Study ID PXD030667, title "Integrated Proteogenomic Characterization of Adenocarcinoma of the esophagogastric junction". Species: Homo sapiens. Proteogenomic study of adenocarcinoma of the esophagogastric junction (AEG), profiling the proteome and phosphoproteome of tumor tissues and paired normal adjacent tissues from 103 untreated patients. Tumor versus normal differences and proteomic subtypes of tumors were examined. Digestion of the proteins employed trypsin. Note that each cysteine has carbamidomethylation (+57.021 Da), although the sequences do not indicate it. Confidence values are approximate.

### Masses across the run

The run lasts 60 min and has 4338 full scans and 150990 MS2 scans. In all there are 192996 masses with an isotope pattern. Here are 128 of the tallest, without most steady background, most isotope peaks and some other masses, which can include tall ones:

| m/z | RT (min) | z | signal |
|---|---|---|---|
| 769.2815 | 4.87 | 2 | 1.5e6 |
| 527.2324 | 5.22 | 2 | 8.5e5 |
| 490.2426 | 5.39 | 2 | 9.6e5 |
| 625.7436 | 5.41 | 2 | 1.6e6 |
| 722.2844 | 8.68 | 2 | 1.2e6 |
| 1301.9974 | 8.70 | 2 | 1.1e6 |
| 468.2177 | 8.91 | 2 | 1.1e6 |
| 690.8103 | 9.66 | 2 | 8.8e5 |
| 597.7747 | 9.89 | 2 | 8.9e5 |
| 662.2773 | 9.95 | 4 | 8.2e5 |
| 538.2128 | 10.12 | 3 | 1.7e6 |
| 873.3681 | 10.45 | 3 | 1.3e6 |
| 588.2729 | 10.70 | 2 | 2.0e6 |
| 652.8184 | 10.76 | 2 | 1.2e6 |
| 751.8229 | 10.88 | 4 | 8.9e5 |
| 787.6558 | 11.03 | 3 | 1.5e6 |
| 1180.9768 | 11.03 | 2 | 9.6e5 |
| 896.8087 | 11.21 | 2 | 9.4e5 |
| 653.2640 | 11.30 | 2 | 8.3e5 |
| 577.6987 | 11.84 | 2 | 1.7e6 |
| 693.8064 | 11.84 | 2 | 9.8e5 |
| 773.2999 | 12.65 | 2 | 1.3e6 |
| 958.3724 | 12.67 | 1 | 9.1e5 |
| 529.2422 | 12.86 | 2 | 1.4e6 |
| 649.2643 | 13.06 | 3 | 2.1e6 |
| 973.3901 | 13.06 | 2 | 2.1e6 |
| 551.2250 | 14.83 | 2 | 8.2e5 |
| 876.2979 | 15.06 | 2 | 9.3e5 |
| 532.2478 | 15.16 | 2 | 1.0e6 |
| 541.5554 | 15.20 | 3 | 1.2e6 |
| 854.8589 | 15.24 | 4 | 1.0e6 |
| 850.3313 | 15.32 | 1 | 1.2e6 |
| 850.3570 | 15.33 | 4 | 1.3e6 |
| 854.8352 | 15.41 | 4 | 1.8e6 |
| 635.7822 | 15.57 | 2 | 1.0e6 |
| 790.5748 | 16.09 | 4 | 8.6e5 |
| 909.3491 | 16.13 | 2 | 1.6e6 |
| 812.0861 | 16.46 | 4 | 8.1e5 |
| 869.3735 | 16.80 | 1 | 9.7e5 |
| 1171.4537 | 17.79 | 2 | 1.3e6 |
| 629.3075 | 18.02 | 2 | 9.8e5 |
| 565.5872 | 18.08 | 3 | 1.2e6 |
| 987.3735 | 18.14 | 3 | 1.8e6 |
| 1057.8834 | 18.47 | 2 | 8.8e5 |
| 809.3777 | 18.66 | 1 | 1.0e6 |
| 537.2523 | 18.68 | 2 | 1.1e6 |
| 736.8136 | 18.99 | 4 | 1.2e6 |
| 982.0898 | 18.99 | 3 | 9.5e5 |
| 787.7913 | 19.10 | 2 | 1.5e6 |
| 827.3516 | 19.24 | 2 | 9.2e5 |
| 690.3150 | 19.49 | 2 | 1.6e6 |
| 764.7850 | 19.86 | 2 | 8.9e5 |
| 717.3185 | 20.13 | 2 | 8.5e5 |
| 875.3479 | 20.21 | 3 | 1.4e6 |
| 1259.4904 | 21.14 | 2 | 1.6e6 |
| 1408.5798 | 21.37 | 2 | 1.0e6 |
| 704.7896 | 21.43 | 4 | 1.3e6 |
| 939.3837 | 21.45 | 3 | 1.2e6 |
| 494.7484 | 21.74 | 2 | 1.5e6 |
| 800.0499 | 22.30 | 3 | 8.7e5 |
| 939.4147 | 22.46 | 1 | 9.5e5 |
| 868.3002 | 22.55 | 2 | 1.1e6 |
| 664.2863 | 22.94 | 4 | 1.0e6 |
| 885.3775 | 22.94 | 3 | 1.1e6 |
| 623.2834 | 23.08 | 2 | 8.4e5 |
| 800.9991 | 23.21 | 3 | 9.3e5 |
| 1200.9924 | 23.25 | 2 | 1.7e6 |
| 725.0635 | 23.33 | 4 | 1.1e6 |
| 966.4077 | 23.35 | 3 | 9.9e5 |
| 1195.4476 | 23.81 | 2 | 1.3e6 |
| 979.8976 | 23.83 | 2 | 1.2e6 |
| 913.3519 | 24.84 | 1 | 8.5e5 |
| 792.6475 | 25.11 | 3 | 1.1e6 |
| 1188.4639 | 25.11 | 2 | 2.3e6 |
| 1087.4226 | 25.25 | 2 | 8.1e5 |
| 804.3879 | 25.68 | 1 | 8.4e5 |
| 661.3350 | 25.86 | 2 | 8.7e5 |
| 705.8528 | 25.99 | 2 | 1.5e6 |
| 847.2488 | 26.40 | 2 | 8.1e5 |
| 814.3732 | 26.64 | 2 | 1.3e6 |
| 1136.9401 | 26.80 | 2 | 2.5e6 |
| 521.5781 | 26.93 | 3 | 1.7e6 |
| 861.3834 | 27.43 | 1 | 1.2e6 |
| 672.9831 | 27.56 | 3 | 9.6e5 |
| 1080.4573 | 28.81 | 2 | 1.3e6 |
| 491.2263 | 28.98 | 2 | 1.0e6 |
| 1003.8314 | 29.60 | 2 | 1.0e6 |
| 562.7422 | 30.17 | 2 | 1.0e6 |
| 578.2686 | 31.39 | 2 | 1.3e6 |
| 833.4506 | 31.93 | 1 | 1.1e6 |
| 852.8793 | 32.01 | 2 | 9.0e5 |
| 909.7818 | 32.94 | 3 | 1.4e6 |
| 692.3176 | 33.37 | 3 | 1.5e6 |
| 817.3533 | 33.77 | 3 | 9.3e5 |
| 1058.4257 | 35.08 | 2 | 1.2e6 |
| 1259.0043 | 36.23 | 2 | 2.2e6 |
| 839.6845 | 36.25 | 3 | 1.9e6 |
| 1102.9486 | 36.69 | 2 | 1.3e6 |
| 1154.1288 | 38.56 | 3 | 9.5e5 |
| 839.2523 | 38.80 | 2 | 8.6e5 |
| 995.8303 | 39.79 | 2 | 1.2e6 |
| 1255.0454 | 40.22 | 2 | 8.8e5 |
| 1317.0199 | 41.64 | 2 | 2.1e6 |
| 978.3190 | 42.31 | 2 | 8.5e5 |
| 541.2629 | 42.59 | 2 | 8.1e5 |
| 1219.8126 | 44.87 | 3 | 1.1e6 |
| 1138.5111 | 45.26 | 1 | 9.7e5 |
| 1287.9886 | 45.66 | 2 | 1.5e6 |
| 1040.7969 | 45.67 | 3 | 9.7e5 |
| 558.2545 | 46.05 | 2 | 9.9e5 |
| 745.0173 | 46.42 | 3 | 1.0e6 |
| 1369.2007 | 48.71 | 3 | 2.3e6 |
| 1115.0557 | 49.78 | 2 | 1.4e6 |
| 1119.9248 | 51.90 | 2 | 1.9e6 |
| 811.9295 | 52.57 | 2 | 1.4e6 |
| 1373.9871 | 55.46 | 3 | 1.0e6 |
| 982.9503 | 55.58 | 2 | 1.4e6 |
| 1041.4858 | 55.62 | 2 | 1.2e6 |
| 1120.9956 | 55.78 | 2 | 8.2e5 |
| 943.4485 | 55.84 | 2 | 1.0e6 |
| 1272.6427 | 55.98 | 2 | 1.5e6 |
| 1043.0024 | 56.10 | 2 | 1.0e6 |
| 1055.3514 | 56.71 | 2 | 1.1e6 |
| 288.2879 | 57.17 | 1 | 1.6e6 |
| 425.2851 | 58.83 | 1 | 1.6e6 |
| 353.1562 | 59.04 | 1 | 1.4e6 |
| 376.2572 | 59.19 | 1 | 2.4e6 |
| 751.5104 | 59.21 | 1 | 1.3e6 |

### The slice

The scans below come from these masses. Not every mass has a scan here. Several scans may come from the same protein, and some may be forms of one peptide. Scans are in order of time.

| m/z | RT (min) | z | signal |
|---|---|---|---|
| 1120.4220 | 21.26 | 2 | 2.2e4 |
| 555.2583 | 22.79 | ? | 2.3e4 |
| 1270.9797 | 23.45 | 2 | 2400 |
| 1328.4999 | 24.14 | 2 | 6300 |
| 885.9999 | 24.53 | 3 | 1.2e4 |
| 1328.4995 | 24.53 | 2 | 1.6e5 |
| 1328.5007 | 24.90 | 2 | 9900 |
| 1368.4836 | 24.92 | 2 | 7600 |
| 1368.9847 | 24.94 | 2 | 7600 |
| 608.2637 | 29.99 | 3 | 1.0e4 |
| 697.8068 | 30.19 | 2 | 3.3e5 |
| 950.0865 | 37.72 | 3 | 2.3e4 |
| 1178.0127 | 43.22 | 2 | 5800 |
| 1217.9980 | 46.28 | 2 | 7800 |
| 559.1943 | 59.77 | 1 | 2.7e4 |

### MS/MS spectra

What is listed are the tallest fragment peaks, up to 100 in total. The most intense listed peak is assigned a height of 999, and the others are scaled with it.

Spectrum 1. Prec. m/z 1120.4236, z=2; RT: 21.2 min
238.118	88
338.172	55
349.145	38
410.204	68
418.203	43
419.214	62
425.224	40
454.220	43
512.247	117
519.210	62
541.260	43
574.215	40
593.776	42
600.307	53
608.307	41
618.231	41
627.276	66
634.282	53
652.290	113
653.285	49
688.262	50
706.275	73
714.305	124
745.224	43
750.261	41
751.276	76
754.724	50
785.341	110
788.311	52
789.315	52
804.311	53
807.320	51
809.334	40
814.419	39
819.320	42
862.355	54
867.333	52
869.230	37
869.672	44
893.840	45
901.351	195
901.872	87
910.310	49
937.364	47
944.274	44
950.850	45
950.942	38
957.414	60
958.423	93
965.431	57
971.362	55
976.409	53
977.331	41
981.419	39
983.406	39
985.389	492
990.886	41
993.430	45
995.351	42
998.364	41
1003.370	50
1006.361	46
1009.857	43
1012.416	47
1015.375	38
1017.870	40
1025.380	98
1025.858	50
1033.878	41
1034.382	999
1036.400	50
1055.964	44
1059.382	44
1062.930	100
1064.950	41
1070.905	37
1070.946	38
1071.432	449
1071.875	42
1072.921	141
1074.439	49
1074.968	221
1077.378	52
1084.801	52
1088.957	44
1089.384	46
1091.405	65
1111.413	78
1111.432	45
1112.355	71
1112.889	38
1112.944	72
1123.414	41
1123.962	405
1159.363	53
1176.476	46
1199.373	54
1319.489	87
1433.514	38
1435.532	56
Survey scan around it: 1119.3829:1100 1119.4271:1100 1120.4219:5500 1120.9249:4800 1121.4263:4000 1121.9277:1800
Candidates:
  TAPAS(ph)PTTDSCDGNASDSSYR, probability 0.80
  something unlisted, probability 0.20
Protein: FYVE, RhoGEF and PH domain-containing protein 4 (FGD4, Q96M96), if the peptide is right
Assignments: 512.247 y4; 627.276 y5; 714.305 y6; 785.341 y7; 1071.432 y10; 1433.514 y13; 1034.382 y19(2+); 706.275 b7; 807.320 b8; 901.351 y17-H3PO4(2+); 977.331 y18-NH3(2+); 985.389 y19-H3PO4(2+); 1025.380 y19-H2O(2+); 1025.858 y19-NH3(2+); 410.204 b5-H3PO4; 608.307 b7-H3PO4; 688.262 b7-H2O; 789.315 b8-H2O; 1111.413 prec-H2O(2+)

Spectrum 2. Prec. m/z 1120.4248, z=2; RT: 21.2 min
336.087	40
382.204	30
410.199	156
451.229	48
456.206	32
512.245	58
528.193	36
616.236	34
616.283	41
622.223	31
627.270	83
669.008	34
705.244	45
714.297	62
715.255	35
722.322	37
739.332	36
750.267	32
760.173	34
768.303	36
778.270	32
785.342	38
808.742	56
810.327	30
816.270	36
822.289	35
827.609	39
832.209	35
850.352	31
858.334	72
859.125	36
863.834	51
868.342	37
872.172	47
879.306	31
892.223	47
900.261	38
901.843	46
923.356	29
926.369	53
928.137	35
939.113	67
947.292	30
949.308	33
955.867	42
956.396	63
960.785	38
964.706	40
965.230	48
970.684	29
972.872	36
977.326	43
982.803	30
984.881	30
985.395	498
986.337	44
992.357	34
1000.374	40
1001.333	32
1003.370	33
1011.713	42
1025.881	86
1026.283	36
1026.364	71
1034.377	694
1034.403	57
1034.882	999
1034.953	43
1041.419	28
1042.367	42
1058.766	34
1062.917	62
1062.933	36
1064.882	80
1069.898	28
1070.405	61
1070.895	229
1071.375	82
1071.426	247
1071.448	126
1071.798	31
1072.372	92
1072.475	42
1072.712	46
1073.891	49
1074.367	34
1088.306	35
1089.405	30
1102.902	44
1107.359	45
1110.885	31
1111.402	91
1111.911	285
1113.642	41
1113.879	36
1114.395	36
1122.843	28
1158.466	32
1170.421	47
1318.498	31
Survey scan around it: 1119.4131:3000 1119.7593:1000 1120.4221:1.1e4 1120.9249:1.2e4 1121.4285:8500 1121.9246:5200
Candidates:
  TAPAS(ph)PTTDSCDGNASDSSYR, probability 0.75
  TAPASPTT(ph)DSCDGNASDSSYR, probability 0.10
  something unlisted, probability 0.15
Localization is not certain.
Protein: FYVE, RhoGEF and PH domain-containing protein 4 (FGD4, Q96M96)
Assignments (best match): 512.245 y4; 627.270 y5; 714.297 y6; 785.342 y7; 956.396 y9; 1071.426 y10; 616.236 y11(2+); 1318.498 y12; 1034.377 y19(2+); 1069.898 y20(2+); 768.303 y7-NH3; 858.334 y16-NH3(2+); 977.326 y18-NH3(2+); 985.395 y19-H3PO4(2+); 1025.881 y19-NH3(2+); 410.199 b5-H3PO4; 1071.448 prec-H3PO4(2+); 1111.402 prec-H2O(2+); 1111.911 prec-NH3(2+); 1034.882 y19(2+) iso1; 1070.405 y20(2+) iso1

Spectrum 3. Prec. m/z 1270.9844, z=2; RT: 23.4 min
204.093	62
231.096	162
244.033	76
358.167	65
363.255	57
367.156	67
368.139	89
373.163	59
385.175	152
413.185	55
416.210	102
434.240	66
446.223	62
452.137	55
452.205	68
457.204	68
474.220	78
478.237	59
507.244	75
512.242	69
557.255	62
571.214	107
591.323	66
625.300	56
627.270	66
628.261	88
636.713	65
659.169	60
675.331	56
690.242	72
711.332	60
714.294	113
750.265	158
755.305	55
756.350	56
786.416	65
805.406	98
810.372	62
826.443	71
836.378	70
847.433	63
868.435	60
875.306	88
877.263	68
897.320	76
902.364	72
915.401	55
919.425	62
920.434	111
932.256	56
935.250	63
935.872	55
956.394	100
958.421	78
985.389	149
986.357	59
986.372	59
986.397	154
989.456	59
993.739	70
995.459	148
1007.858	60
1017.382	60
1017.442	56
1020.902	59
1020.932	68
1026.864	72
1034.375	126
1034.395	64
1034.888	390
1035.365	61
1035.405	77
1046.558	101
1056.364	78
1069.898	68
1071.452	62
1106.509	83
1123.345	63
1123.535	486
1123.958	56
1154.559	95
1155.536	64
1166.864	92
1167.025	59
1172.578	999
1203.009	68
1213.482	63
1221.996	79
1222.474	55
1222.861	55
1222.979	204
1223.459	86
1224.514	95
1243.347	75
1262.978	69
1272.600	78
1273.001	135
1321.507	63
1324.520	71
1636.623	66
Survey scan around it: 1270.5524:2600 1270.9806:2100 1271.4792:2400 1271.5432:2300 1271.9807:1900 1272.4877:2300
Candidates:
  ETATAPAS(ph)PTTDSCDGNASDSSYR, probability 0.55
  ETATAPASPTTDS(ph)CDGNASDSSYR, probability 0.20
  ETATAPASPTT(ph)DSCDGNASDSSYR, probability 0.10
  something unlisted, probability 0.15
Localization is not certain.
Protein: FYVE, RhoGEF and PH domain-containing protein 4 (FGD4, Q96M96)
Assignments (best match): 512.242 y4; 627.270 y5; 714.294 y6; 956.394 y9; 1071.452 y10; 1034.375 y19(2+); 1069.898 y20(2+); 231.096 b2; 474.220 b5; 1223.459 b12; 985.389 y19-H3PO4(2+); 1020.902 y20-H3PO4(2+); 385.175 b4-H2O; 711.332 b8-H3PO4; 446.223 a5; 1221.996 prec-H3PO4(2+)

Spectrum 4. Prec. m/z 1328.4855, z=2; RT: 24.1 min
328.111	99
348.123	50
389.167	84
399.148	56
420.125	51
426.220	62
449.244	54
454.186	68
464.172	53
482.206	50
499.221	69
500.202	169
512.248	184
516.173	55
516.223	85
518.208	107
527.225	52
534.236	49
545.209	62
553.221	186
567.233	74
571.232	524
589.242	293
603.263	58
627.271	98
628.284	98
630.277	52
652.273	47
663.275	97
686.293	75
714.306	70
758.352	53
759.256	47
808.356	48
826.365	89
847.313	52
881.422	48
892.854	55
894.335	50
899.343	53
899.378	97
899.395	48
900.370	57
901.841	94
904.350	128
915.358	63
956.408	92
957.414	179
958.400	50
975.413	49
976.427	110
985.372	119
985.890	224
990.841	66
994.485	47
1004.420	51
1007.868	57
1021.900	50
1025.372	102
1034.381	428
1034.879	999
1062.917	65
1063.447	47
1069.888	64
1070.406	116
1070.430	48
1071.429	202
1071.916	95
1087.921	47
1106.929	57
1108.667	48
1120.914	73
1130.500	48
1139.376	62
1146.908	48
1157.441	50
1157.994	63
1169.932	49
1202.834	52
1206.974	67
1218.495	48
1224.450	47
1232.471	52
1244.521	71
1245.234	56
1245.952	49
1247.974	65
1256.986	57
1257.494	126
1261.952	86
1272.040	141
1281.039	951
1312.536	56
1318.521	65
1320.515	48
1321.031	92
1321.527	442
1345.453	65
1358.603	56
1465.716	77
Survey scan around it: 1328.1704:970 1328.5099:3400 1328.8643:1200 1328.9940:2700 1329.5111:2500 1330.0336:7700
Candidates:
  DETATAPAS(ph)PTTDSCDGNASDSSYR, probability 0.55
  DETATAPASPTTDS(ph)CDGNASDSSYR, probability 0.20
  DETATAPASPTT(ph)DSCDGNASDSSYR, probability 0.10
  something unlisted, probability 0.15
Localization is not certain.
Protein: FYVE, RhoGEF and PH domain-containing protein 4 (FGD4, Q96M96)
Assignments (best match): 512.248 y4; 627.271 y5; 714.306 y6; 899.378 y8; 956.408 y9; 1071.429 y10; 1318.521 y12; 1034.381 y19(2+); 1069.888 y20(2+); 518.208 b5; 589.242 b6; 686.293 b7; 1025.372 y19-H2O(2+); 328.111 b3-H2O; 399.148 b4-H2O; 500.202 b5-H2O; 571.232 b6-H2O; 826.365 b9-H3PO4; 1320.515 b13-H2O; 1034.879 y19(2+) iso1

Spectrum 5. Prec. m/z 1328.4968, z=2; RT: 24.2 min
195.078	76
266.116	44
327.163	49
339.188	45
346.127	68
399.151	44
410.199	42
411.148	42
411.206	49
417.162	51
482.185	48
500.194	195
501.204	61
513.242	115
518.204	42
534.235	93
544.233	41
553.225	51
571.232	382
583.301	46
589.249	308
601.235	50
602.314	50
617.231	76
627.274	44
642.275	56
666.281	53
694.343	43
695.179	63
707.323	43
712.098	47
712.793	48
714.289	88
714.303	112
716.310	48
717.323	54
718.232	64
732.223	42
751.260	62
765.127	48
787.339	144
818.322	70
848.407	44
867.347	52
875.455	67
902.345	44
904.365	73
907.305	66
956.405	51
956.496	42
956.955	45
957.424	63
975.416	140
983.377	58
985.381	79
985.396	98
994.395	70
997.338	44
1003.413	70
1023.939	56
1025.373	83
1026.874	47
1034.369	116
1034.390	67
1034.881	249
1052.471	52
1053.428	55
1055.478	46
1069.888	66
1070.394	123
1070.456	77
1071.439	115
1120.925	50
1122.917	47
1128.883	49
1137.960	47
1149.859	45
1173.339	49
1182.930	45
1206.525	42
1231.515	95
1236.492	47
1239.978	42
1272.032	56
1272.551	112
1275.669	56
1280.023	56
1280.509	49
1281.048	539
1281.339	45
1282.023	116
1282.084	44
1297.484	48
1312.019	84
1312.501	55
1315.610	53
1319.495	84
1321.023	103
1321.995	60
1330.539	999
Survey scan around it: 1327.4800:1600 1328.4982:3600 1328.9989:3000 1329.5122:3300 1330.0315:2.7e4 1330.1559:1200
Candidates:
  DETATAPAS(ph)PTTDSCDGNASDSSYR, probability 0.55
  DETATAPASPTTDS(ph)CDGNASDSSYR, probability 0.20
  DETATAPASPTT(ph)DSCDGNASDSSYR, probability 0.10
  something unlisted, probability 0.15
Localization is not certain.
Protein: FYVE, RhoGEF and PH domain-containing protein 4 (FGD4, Q96M96)
Assignments (best match): 627.274 y5; 714.303 y6; 956.405 y9; 1071.439 y10; 818.322 y15(2+); 1034.390 y19(2+); 1069.888 y20(2+); 346.127 b3; 417.162 b4; 518.204 b5; 589.249 b6; 1053.428 y10-H2O; 985.396 y19-H3PO4(2+); 1025.373 y19-H2O(2+); 399.151 b4-H2O; 500.194 b5-H2O; 571.232 b6-H2O; 1319.495 prec-H2O(2+); 1070.394 y20(2+) iso1

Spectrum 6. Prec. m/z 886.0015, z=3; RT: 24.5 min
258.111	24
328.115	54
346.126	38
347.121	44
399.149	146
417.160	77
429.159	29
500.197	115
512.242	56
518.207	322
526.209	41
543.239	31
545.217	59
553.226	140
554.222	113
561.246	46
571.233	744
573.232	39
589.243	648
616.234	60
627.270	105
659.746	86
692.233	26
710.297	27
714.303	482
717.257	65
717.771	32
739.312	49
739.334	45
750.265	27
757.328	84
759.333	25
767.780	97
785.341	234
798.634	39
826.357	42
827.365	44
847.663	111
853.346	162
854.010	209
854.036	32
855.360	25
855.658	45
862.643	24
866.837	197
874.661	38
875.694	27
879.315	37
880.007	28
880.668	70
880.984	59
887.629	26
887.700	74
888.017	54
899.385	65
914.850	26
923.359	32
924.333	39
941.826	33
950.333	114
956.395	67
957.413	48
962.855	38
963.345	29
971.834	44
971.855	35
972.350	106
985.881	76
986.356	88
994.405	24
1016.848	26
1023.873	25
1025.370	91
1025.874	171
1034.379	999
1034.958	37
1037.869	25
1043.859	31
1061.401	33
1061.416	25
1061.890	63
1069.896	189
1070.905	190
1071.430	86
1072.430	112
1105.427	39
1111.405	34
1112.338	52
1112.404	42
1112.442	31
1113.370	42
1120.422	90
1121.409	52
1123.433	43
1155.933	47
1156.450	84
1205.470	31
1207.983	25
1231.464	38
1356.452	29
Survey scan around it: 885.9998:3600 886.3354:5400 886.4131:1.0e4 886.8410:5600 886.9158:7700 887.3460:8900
Candidates:
  DETATAPAS(ph)PTTDSCDGNASDSSYR, probability 0.99
Protein: FYVE, RhoGEF and PH domain-containing protein 4 (FGD4, Q96M96)
Assignments: 512.242 y4; 627.270 y5; 714.303 y6; 785.341 y7; 899.385 y8; 956.395 y9; 1071.430 y10; 1231.464 y11; 616.234 y11(2+); 659.746 y12(2+); 717.257 y13(2+); 767.780 y14(2+); 866.837 y16(2+); 950.333 y17(2+); 1034.379 y19(2+); 1069.896 y20(2+); 1120.422 y21(2+); 1155.933 y22(2+); 847.663 y24(3+); 346.126 b3; 417.160 b4; 518.207 b5; 589.243 b6; 757.328 b8; 924.333 b9; 941.826 y17-NH3(2+); 1025.370 y19-H2O(2+); 1025.874 y19-NH3(2+); 1111.405 y21-H2O(2+); 328.115 b3-H2O; 399.149 b4-H2O; 500.197 b5-H2O; 571.233 b6-H2O; 826.357 b9-H3PO4; 1205.470 b12-H2O; 561.246 a6; 853.346 prec-H3PO4(3+); 880.007 prec-H2O(3+); 827.365 b9-H3PO4 iso1; 1072.430 y10 iso1

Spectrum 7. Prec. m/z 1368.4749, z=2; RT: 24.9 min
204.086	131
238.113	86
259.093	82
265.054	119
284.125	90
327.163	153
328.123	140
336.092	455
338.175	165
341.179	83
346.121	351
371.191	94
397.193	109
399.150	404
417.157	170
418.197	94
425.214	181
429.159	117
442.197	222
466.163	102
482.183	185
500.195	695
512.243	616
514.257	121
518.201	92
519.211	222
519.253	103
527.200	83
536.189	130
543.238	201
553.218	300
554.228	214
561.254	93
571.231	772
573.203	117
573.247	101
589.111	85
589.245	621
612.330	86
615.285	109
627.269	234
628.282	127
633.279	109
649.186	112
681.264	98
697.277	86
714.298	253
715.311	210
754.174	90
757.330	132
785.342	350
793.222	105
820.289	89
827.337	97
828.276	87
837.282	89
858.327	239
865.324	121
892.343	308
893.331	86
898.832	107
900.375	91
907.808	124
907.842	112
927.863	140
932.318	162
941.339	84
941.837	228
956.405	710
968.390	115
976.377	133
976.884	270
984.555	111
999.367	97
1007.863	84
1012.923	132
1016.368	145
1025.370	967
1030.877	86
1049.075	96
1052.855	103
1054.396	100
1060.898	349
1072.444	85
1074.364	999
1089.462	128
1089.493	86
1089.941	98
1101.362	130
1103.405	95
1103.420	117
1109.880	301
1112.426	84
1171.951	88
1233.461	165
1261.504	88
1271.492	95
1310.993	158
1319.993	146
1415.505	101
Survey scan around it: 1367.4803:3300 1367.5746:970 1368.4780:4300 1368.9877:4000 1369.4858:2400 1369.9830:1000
Candidates:
  DETATAPAS(ph)PTTDS(ph)CDGNASDSSYR, probability 0.40
  DETATAPASPTT(ph)DS(ph)CDGNASDSSYR, probability 0.35
  DETATAPASPT(ph)TDS(ph)CDGNASDSSYR, probability 0.15
Localization is not certain.
Protein: FYVE, RhoGEF and PH domain-containing protein 4 (FGD4, Q96M96)
Assignments (best match): 338.175 y2; 425.214 y3; 512.243 y4; 627.269 y5; 714.298 y6; 785.342 y7; 956.405 y9; 1074.364 y19(2+); 1109.880 y20(2+); 1310.993 y24(2+); 346.121 b3; 417.157 b4; 518.201 b5; 589.245 b6; 757.330 b8; 697.277 y6-NH3; 1054.396 y10-NH3; 1415.505 y13-H3PO4; 941.339 y17-H3PO4(2+); 1025.370 y19-H3PO4(2+); 1060.898 y20-H3PO4(2+); 1101.362 y20-NH3(2+); 399.150 b4-H2O; 500.195 b5-H2O; 571.231 b6-H2O; 336.092 internal PAS(ph); 341.179 internal ATAP

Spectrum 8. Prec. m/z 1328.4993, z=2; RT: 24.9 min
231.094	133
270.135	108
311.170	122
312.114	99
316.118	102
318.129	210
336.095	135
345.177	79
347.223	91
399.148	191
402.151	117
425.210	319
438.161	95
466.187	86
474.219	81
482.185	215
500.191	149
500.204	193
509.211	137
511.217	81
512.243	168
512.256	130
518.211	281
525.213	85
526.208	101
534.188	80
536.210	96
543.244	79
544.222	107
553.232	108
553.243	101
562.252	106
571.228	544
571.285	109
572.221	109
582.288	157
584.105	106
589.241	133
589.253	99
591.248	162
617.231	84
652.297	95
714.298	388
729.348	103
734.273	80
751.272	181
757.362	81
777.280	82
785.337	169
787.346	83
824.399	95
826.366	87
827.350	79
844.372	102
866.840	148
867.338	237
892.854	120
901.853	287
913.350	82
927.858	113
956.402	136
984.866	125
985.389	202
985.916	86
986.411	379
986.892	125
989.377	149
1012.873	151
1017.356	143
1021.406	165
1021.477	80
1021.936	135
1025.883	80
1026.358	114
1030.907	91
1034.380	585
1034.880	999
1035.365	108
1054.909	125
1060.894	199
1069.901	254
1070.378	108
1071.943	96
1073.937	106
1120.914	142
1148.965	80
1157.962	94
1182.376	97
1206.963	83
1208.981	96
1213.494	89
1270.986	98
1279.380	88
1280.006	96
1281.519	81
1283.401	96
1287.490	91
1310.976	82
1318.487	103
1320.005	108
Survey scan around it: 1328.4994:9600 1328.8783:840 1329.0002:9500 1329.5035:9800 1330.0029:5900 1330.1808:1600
The same neutral mass as scan 6, in a different charge state and at about the same time. Shared peaks include that scan's b6, y4, y6, y7, y9, y16(2+), y19(2+) and y20(2+).
Candidates:
  DETATAPAS(ph)PTTDSCDGNASDSSYR, probability 0.70
  DETATAPASPTT(ph)DSCDGNASDSSYR, probability 0.10
  DETATAPASPT(ph)TDSCDGNASDSSYR, probability 0.05
  something unlisted, probability 0.15
Localization is not certain.
Protein: FYVE, RhoGEF and PH domain-containing protein 4 (FGD4, Q96M96)
Assignments (best match): 425.210 y3; 512.243 y4; 714.298 y6; 785.337 y7; 956.402 y9; 1318.487 y12; 866.840 y16(2+); 1034.380 y19(2+); 1069.901 y20(2+); 1270.986 y24(2+); 518.211 b5; 589.241 b6; 985.389 y19-H3PO4(2+); 1025.883 y19-NH3(2+); 1060.894 y20-H2O(2+); 399.148 b4-H2O; 500.204 b5-H2O; 571.228 b6-H2O; 826.366 b9-H3PO4; 318.129 a3; 1320.005 prec-NH3(2+); 336.095 internal PAS(ph); 345.177 internal TATA; 867.338 y16(2+) iso1; 1034.880 y19(2+) iso1

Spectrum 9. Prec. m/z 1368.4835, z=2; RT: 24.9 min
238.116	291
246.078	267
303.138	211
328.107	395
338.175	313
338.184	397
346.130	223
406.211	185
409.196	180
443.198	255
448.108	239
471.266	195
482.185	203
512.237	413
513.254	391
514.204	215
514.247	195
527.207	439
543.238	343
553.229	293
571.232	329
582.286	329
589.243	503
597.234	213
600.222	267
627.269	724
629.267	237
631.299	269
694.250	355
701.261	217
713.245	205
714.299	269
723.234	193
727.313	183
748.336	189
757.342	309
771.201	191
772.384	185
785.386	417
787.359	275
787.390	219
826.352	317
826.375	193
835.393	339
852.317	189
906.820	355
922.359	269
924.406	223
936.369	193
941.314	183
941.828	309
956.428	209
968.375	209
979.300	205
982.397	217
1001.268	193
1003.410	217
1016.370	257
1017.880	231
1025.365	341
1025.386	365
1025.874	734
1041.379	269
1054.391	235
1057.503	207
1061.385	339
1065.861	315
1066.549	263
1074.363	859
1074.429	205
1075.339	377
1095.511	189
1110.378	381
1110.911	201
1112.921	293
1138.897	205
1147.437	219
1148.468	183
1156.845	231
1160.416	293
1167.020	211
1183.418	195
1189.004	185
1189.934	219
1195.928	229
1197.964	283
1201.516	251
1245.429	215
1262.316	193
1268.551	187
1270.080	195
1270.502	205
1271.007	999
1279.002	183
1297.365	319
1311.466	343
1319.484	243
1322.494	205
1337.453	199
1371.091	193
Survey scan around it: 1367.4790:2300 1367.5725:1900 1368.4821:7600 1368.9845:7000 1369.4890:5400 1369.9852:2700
Against scan 6, this peptide measures about 79.97 Da heavier. Shared peaks include scan 6's b3, b6, b8, y4, y5 and y6. Shifted by that mass, divided by the ion's charge: that scan's y16(2+) to 906.820, y19(2+) to 1074.363, y21(2+) to 1160.416, y22(2+) to 1195.928.
Candidates:
  DETATAPAS(ph)PTTDS(ph)CDGNASDSSYR, probability 0.65
  DETATAPAS(ph)PTT(ph)DSCDGNASDSSYR, probability 0.15
  DETATAPAS(ph)PT(ph)TDSCDGNASDSSYR, probability 0.05
  something unlisted, probability 0.15
Localization is not certain.
Protein: FYVE, RhoGEF and PH domain-containing protein 4 (FGD4, Q96M96)
Assignments (best match): 338.184 y2; 512.237 y4; 627.269 y5; 714.299 y6; 906.820 y16(2+); 1074.363 y19(2+); 1160.416 y21(2+); 1195.928 y22(2+); 346.130 b3; 589.243 b6; 757.342 b8; 1054.391 y10-NH3; 1025.386 y19-H3PO4(2+); 1065.861 y19-NH3(2+); 571.232 b6-H2O; 826.352 b9-H3PO4; 1319.484 prec-H3PO4(2+)

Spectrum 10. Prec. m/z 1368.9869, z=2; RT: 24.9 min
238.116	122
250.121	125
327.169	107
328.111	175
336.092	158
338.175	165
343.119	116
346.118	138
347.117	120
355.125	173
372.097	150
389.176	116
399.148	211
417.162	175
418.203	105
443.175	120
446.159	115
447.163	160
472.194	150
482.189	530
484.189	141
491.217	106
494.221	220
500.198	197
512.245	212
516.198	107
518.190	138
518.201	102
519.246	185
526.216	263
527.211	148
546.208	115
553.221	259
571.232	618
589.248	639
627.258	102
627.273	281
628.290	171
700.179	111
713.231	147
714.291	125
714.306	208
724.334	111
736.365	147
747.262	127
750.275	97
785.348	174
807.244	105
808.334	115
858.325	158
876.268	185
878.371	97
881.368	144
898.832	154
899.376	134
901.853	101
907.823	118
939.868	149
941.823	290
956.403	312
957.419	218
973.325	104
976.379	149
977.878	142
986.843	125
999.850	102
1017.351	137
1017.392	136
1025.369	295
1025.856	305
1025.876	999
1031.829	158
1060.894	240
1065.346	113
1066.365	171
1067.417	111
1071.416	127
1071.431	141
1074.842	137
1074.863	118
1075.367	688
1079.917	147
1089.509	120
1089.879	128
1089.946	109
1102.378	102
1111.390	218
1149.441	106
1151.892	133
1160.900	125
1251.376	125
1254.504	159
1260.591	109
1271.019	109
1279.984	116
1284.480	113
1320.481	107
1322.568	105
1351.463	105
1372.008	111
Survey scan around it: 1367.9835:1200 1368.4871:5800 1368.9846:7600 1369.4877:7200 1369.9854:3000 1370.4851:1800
Candidates:
  DETATAPAS(ph)PTTDS(ph)CDGNASDSSYR isolated at M+1, probability 0.40
  DETATAPAS(ph)PTT(ph)DSCDGNASDSSYR isolated at M+1, probability 0.25
  DETATAPAS(ph)PT(ph)TDSCDGNASDSSYR isolated at M+1, probability 0.15
  DETATAPASPTT(ph)DS(ph)CDGNASDSSYR isolated at M+1, probability 0.05
Localization is not certain.
Protein: FYVE, RhoGEF and PH domain-containing protein 4 (FGD4, Q96M96)
Assignments (best match): 512.245 y4; 627.273 y5; 714.306 y6; 785.348 y7; 899.376 y8; 956.403 y9; 1071.431 y10; 1025.856 y18(2+); 346.118 b3; 417.162 b4; 518.201 b5; 589.248 b6; 881.368 y8-H2O; 1025.369 y19-H3PO4(2+); 1065.346 y19-H2O(2+); 1060.894 y20-H3PO4(2+); 1151.892 y21-NH3(2+); 328.111 b3-H2O; 399.148 b4-H2O; 500.198 b5-H2O; 571.232 b6-H2O; 1320.481 b13-H2O; 336.092 internal PAS(ph); 1025.876 y19-H3PO4(2+) iso1

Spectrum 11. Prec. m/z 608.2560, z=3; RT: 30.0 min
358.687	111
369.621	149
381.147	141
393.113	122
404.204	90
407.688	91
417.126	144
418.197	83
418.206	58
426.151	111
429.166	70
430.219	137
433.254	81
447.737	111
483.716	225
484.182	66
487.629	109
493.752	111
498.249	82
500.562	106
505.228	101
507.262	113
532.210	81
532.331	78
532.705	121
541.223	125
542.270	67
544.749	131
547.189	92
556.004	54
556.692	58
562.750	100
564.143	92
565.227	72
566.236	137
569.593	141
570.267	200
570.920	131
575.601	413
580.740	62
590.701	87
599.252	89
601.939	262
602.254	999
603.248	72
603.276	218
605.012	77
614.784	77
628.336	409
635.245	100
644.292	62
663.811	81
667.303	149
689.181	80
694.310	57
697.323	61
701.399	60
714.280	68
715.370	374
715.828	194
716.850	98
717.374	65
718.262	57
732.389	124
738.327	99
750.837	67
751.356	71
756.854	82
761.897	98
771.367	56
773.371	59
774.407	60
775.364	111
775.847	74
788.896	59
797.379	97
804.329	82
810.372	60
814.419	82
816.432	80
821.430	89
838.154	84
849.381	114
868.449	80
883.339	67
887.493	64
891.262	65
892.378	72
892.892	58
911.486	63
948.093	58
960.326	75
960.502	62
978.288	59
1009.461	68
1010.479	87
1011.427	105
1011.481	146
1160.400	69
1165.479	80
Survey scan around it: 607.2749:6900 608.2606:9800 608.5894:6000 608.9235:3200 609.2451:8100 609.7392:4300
Candidates: none found

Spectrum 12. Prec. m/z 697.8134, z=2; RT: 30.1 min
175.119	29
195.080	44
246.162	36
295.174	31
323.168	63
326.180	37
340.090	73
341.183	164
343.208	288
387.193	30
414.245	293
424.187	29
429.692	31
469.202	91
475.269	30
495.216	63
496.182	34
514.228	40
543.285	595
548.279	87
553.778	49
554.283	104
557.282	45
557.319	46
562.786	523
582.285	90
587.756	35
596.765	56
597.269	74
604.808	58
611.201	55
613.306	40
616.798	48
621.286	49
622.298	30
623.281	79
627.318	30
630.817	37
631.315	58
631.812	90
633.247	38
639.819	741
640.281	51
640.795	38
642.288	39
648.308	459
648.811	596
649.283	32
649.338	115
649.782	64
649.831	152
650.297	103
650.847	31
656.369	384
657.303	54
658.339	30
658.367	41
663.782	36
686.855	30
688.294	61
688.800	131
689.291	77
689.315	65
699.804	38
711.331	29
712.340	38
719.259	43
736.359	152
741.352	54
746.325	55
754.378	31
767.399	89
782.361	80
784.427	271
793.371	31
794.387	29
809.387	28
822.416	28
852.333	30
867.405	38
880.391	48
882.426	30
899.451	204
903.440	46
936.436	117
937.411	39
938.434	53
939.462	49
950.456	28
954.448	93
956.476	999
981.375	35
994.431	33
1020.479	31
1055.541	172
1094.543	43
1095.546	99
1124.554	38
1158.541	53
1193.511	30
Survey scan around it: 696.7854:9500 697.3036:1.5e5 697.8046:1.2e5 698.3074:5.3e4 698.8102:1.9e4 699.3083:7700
Candidates:
  ATS(ph)VGDQLEAPAR, probability 0.90
  AT(ph)SVGDQLEAPAR, probability 0.05
Localization is not certain.
Protein: Phospholipid-transporting ATPase IB (ATP8A2, Q9NTI2)
Assignments (best match): 175.119 y1; 343.208 y3; 414.245 y4; 543.285 y5; 656.369 y6; 784.427 y7; 899.451 y8; 956.476 y9; 1055.541 y10; 340.090 b3; 496.182 b5; 611.201 b6; 852.333 b8; 981.375 b9; 326.180 y3-NH3; 767.399 y7-NH3; 882.426 y8-NH3; 939.462 y9-NH3; 1124.554 y11-H3PO4; 562.786 y11-H3PO4(2+); 613.306 y12-H3PO4(2+); 341.183 b4-H3PO4; 754.378 b8-H3PO4; 954.448 b10-H3PO4; 688.800 prec-H2O(2+); 689.315 prec-NH3(2+)

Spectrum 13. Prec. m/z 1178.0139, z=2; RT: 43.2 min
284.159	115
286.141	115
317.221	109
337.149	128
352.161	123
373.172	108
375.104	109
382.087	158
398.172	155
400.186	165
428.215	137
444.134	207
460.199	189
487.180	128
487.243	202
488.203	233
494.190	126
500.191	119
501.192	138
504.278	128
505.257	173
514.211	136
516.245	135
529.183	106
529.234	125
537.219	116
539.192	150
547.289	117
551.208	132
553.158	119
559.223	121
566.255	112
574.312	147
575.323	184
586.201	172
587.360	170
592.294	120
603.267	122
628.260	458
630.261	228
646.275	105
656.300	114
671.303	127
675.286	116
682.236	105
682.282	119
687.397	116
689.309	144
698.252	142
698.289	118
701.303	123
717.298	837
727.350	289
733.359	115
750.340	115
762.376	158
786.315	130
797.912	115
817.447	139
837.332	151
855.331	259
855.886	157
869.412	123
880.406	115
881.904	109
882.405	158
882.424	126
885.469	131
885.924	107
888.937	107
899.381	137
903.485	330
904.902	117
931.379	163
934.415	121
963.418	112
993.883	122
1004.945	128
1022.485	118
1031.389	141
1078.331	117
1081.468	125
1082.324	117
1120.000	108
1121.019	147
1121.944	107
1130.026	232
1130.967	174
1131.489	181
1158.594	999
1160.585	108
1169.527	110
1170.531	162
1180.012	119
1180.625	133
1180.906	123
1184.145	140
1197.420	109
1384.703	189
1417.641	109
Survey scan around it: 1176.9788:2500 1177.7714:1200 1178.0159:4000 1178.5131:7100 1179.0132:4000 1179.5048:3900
Candidates:
  SDDGLSAASS(ph)PEPGTSELAGEGLK, probability 0.70
  SDDGLSAAS(ph)SPEPGTSELAGEGLK, probability 0.15
  something unlisted, probability 0.15
Localization is not certain.
Protein: B-cell lymphoma/leukemia 11B (BCL11B, Q9C0K0)
Assignments (best match): 317.221 y3; 574.312 y6; 687.397 y7; 903.485 y9; 1158.594 y12; 1384.703 y14; 934.415 y19(2+); 488.203 b5; 646.275 b7; 717.298 b8; 1197.420 b12; 885.469 y9-H2O; 727.350 y15-H3PO4(2+); 881.904 y18-H2O(2+); 882.405 y18-NH3(2+); 628.260 b7-H2O; 786.315 b9-H2O; 460.199 a5; 689.309 a8; 373.172 internal DGLS

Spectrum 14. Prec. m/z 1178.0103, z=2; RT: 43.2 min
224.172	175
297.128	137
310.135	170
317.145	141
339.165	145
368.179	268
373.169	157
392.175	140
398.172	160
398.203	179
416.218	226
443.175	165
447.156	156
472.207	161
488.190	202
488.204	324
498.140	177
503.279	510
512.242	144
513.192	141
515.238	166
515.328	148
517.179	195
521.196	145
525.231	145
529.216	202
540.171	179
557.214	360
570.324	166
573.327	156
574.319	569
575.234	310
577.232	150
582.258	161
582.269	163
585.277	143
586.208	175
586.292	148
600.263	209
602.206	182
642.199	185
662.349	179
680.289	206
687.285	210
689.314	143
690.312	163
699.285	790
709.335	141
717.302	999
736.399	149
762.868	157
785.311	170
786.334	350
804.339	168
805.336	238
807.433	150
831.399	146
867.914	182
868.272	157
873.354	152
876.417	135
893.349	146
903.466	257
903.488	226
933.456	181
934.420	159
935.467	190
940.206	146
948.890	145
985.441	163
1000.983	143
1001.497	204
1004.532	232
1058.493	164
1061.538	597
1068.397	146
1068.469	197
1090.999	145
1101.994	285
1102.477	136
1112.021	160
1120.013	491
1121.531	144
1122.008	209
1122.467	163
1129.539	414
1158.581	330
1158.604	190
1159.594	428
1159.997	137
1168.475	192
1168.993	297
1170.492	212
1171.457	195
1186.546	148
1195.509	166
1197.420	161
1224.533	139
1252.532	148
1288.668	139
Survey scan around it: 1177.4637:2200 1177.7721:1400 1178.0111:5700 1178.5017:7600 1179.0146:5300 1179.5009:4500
Candidates:
  SDDGLSAASS(ph)PEPGTSELAGEGLK, probability 0.95
Protein: B-cell lymphoma/leukemia 11B (BCL11B, Q9C0K0)
Assignments: 503.279 y5; 574.319 y6; 903.488 y9; 1004.532 y10; 1061.538 y11; 1158.604 y12; 934.420 y19(2+); 488.204 b5; 575.234 b6; 717.302 b8; 804.339 b9; 1068.397 b11; 1197.420 b12; 1068.469 y22-NH3(2+); 557.214 b6-H2O; 699.285 b8-H2O; 786.334 b9-H2O; 873.354 b10-H3PO4; 689.314 a8; 1168.993 prec-H2O(2+); 317.145 internal SAAS; 472.207 internal PGTSE

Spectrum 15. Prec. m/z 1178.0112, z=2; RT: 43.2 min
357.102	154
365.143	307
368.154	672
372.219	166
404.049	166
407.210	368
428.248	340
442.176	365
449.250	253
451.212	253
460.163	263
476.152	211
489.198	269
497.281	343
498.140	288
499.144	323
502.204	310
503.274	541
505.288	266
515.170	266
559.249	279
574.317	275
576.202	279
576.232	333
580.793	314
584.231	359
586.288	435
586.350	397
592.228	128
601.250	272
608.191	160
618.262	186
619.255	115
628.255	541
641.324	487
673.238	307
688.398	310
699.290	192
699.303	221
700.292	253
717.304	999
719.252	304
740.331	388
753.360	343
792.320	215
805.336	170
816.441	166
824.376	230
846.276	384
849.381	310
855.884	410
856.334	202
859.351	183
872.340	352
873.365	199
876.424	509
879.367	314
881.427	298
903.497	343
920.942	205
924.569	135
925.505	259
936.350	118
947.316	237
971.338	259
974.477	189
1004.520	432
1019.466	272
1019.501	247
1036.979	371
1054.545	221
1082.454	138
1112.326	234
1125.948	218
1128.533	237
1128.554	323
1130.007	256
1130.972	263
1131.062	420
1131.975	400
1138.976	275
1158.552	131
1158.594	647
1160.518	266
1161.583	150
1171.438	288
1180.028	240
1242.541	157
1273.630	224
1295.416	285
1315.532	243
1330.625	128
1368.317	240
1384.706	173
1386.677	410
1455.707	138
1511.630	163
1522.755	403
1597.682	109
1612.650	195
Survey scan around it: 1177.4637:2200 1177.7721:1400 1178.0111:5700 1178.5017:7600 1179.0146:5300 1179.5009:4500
Candidates:
  SDDGLSAASS(ph)PEPGTSELAGEGLK, probability 0.35
  S(ph)DDGLSAASSPEPGTSELAGEGLK, probability 0.20
  SDDGLSAAS(ph)SPEPGTSELAGEGLK, probability 0.20
  SDDGLS(ph)AASSPEPGTSELAGEGLK, probability 0.10
Localization is not certain.
Protein: B-cell lymphoma/leukemia 11B (BCL11B, Q9C0K0)
Assignments (best match): 574.317 y6; 816.441 y8; 1004.520 y10; 1158.594 y12; 1019.466 y21(2+); 717.304 b8; 971.338 b10; 428.248 y4-H2O; 357.102 b4-H2O; 628.255 b7-H2O; 699.290 b8-H2O

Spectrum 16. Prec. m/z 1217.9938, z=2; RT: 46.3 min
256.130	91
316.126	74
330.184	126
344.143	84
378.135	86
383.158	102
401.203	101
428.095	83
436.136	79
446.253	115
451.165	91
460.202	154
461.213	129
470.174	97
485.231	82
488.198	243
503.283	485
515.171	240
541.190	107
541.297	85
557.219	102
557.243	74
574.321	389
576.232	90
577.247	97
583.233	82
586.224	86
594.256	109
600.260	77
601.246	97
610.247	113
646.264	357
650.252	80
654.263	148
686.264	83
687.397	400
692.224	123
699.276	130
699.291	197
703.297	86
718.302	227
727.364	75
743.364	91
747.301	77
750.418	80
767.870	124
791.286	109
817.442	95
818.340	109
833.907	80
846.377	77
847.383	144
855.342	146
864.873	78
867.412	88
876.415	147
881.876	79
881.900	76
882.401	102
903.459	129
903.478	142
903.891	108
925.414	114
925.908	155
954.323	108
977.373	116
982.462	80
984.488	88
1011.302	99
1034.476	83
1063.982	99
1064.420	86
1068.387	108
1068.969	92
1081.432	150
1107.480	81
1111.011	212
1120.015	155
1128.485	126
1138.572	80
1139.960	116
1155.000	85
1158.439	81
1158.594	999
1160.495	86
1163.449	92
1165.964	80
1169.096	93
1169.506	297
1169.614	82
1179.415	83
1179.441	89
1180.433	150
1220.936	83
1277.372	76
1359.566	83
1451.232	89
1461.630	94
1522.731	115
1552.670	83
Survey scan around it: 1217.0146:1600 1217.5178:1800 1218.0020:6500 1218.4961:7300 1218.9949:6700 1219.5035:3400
Against scan 14, the neutral mass is about 79.97 Da heavier. The peaks in common include scan 14's b5, y5, y6, y9 and y12. Moved by the same mass: scan 14's b12 to 1277.372.
Candidates:
  SDDGLSAAS(ph)S(ph)PEPGTSELAGEGLK, probability 0.85
  something unlisted, probability 0.15
Protein: B-cell lymphoma/leukemia 11B (BCL11B, Q9C0K0)
Assignments: 446.253 y4; 503.283 y5; 574.321 y6; 687.397 y7; 903.478 y9; 1158.594 y12; 488.198 b5; 646.264 b7; 1277.372 b12; 727.364 y15-H3PO4(2+); 846.377 y17-H3PO4(2+); 881.900 y18-H3PO4(2+); 925.414 y19-H3PO4(2+); 1165.964 y23-NH3(2+); 557.219 b6-H2O; 699.291 b8-H2O; 1179.415 b12-H3PO4; 460.202 a5; 256.130 internal PGT; 401.203 internal SELA; 882.401 y18-H3PO4(2+) iso1; 925.908 y19-H3PO4(2+) iso1

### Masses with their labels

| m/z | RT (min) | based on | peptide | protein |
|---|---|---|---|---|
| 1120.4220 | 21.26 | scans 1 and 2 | TAPAS(ph)PTTDSCDGNASDSSYR (uncertain) | FGD4, if the peptide is right |
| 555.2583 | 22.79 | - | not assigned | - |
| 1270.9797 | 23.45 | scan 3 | ETATAPAS(ph)PTTDSCDGNASDSSYR (site uncertain) | FGD4 |
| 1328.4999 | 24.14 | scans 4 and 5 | DETATAPAS(ph)PTTDSCDGNASDSSYR (site uncertain) | FGD4 |
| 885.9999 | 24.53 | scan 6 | DETATAPAS(ph)PTTDSCDGNASDSSYR | FGD4 |
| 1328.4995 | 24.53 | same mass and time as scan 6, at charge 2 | DETATAPAS(ph)PTTDSCDGNASDSSYR | FGD4 |
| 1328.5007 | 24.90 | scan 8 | DETATAPAS(ph)PTTDSCDGNASDSSYR (site uncertain) | FGD4 |
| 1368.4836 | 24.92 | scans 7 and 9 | DETATAPAS(ph)PTTDS(ph)CDGNASDSSYR (site uncertain) | FGD4 |
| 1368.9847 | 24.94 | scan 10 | DETATAPAS(ph)PTTDS(ph)CDGNASDSSYR isolated at M+1 (site uncertain) | FGD4 |
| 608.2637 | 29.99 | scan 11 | not assigned | - |
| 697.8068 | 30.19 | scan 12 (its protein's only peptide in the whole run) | ATS(ph)VGDQLEAPAR (site uncertain) | ATP8A2 (rests on one peptide) |
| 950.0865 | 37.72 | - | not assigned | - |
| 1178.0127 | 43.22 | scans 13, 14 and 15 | SDDGLSAASS(ph)PEPGTSELAGEGLK | BCL11B |
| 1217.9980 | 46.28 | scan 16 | SDDGLSAAS(ph)S(ph)PEPGTSELAGEGLK | BCL11B |
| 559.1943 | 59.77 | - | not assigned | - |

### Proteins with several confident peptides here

- Scans 2, 3, 4, 5, 6, 7, 8, 9 and 10: 3 peptides of FYVE, RhoGEF and PH domain-containing protein 4 (FGD4, Q96M96). These scans cover residues 133-157 of its 766 residues. Scan 1 may belong here too.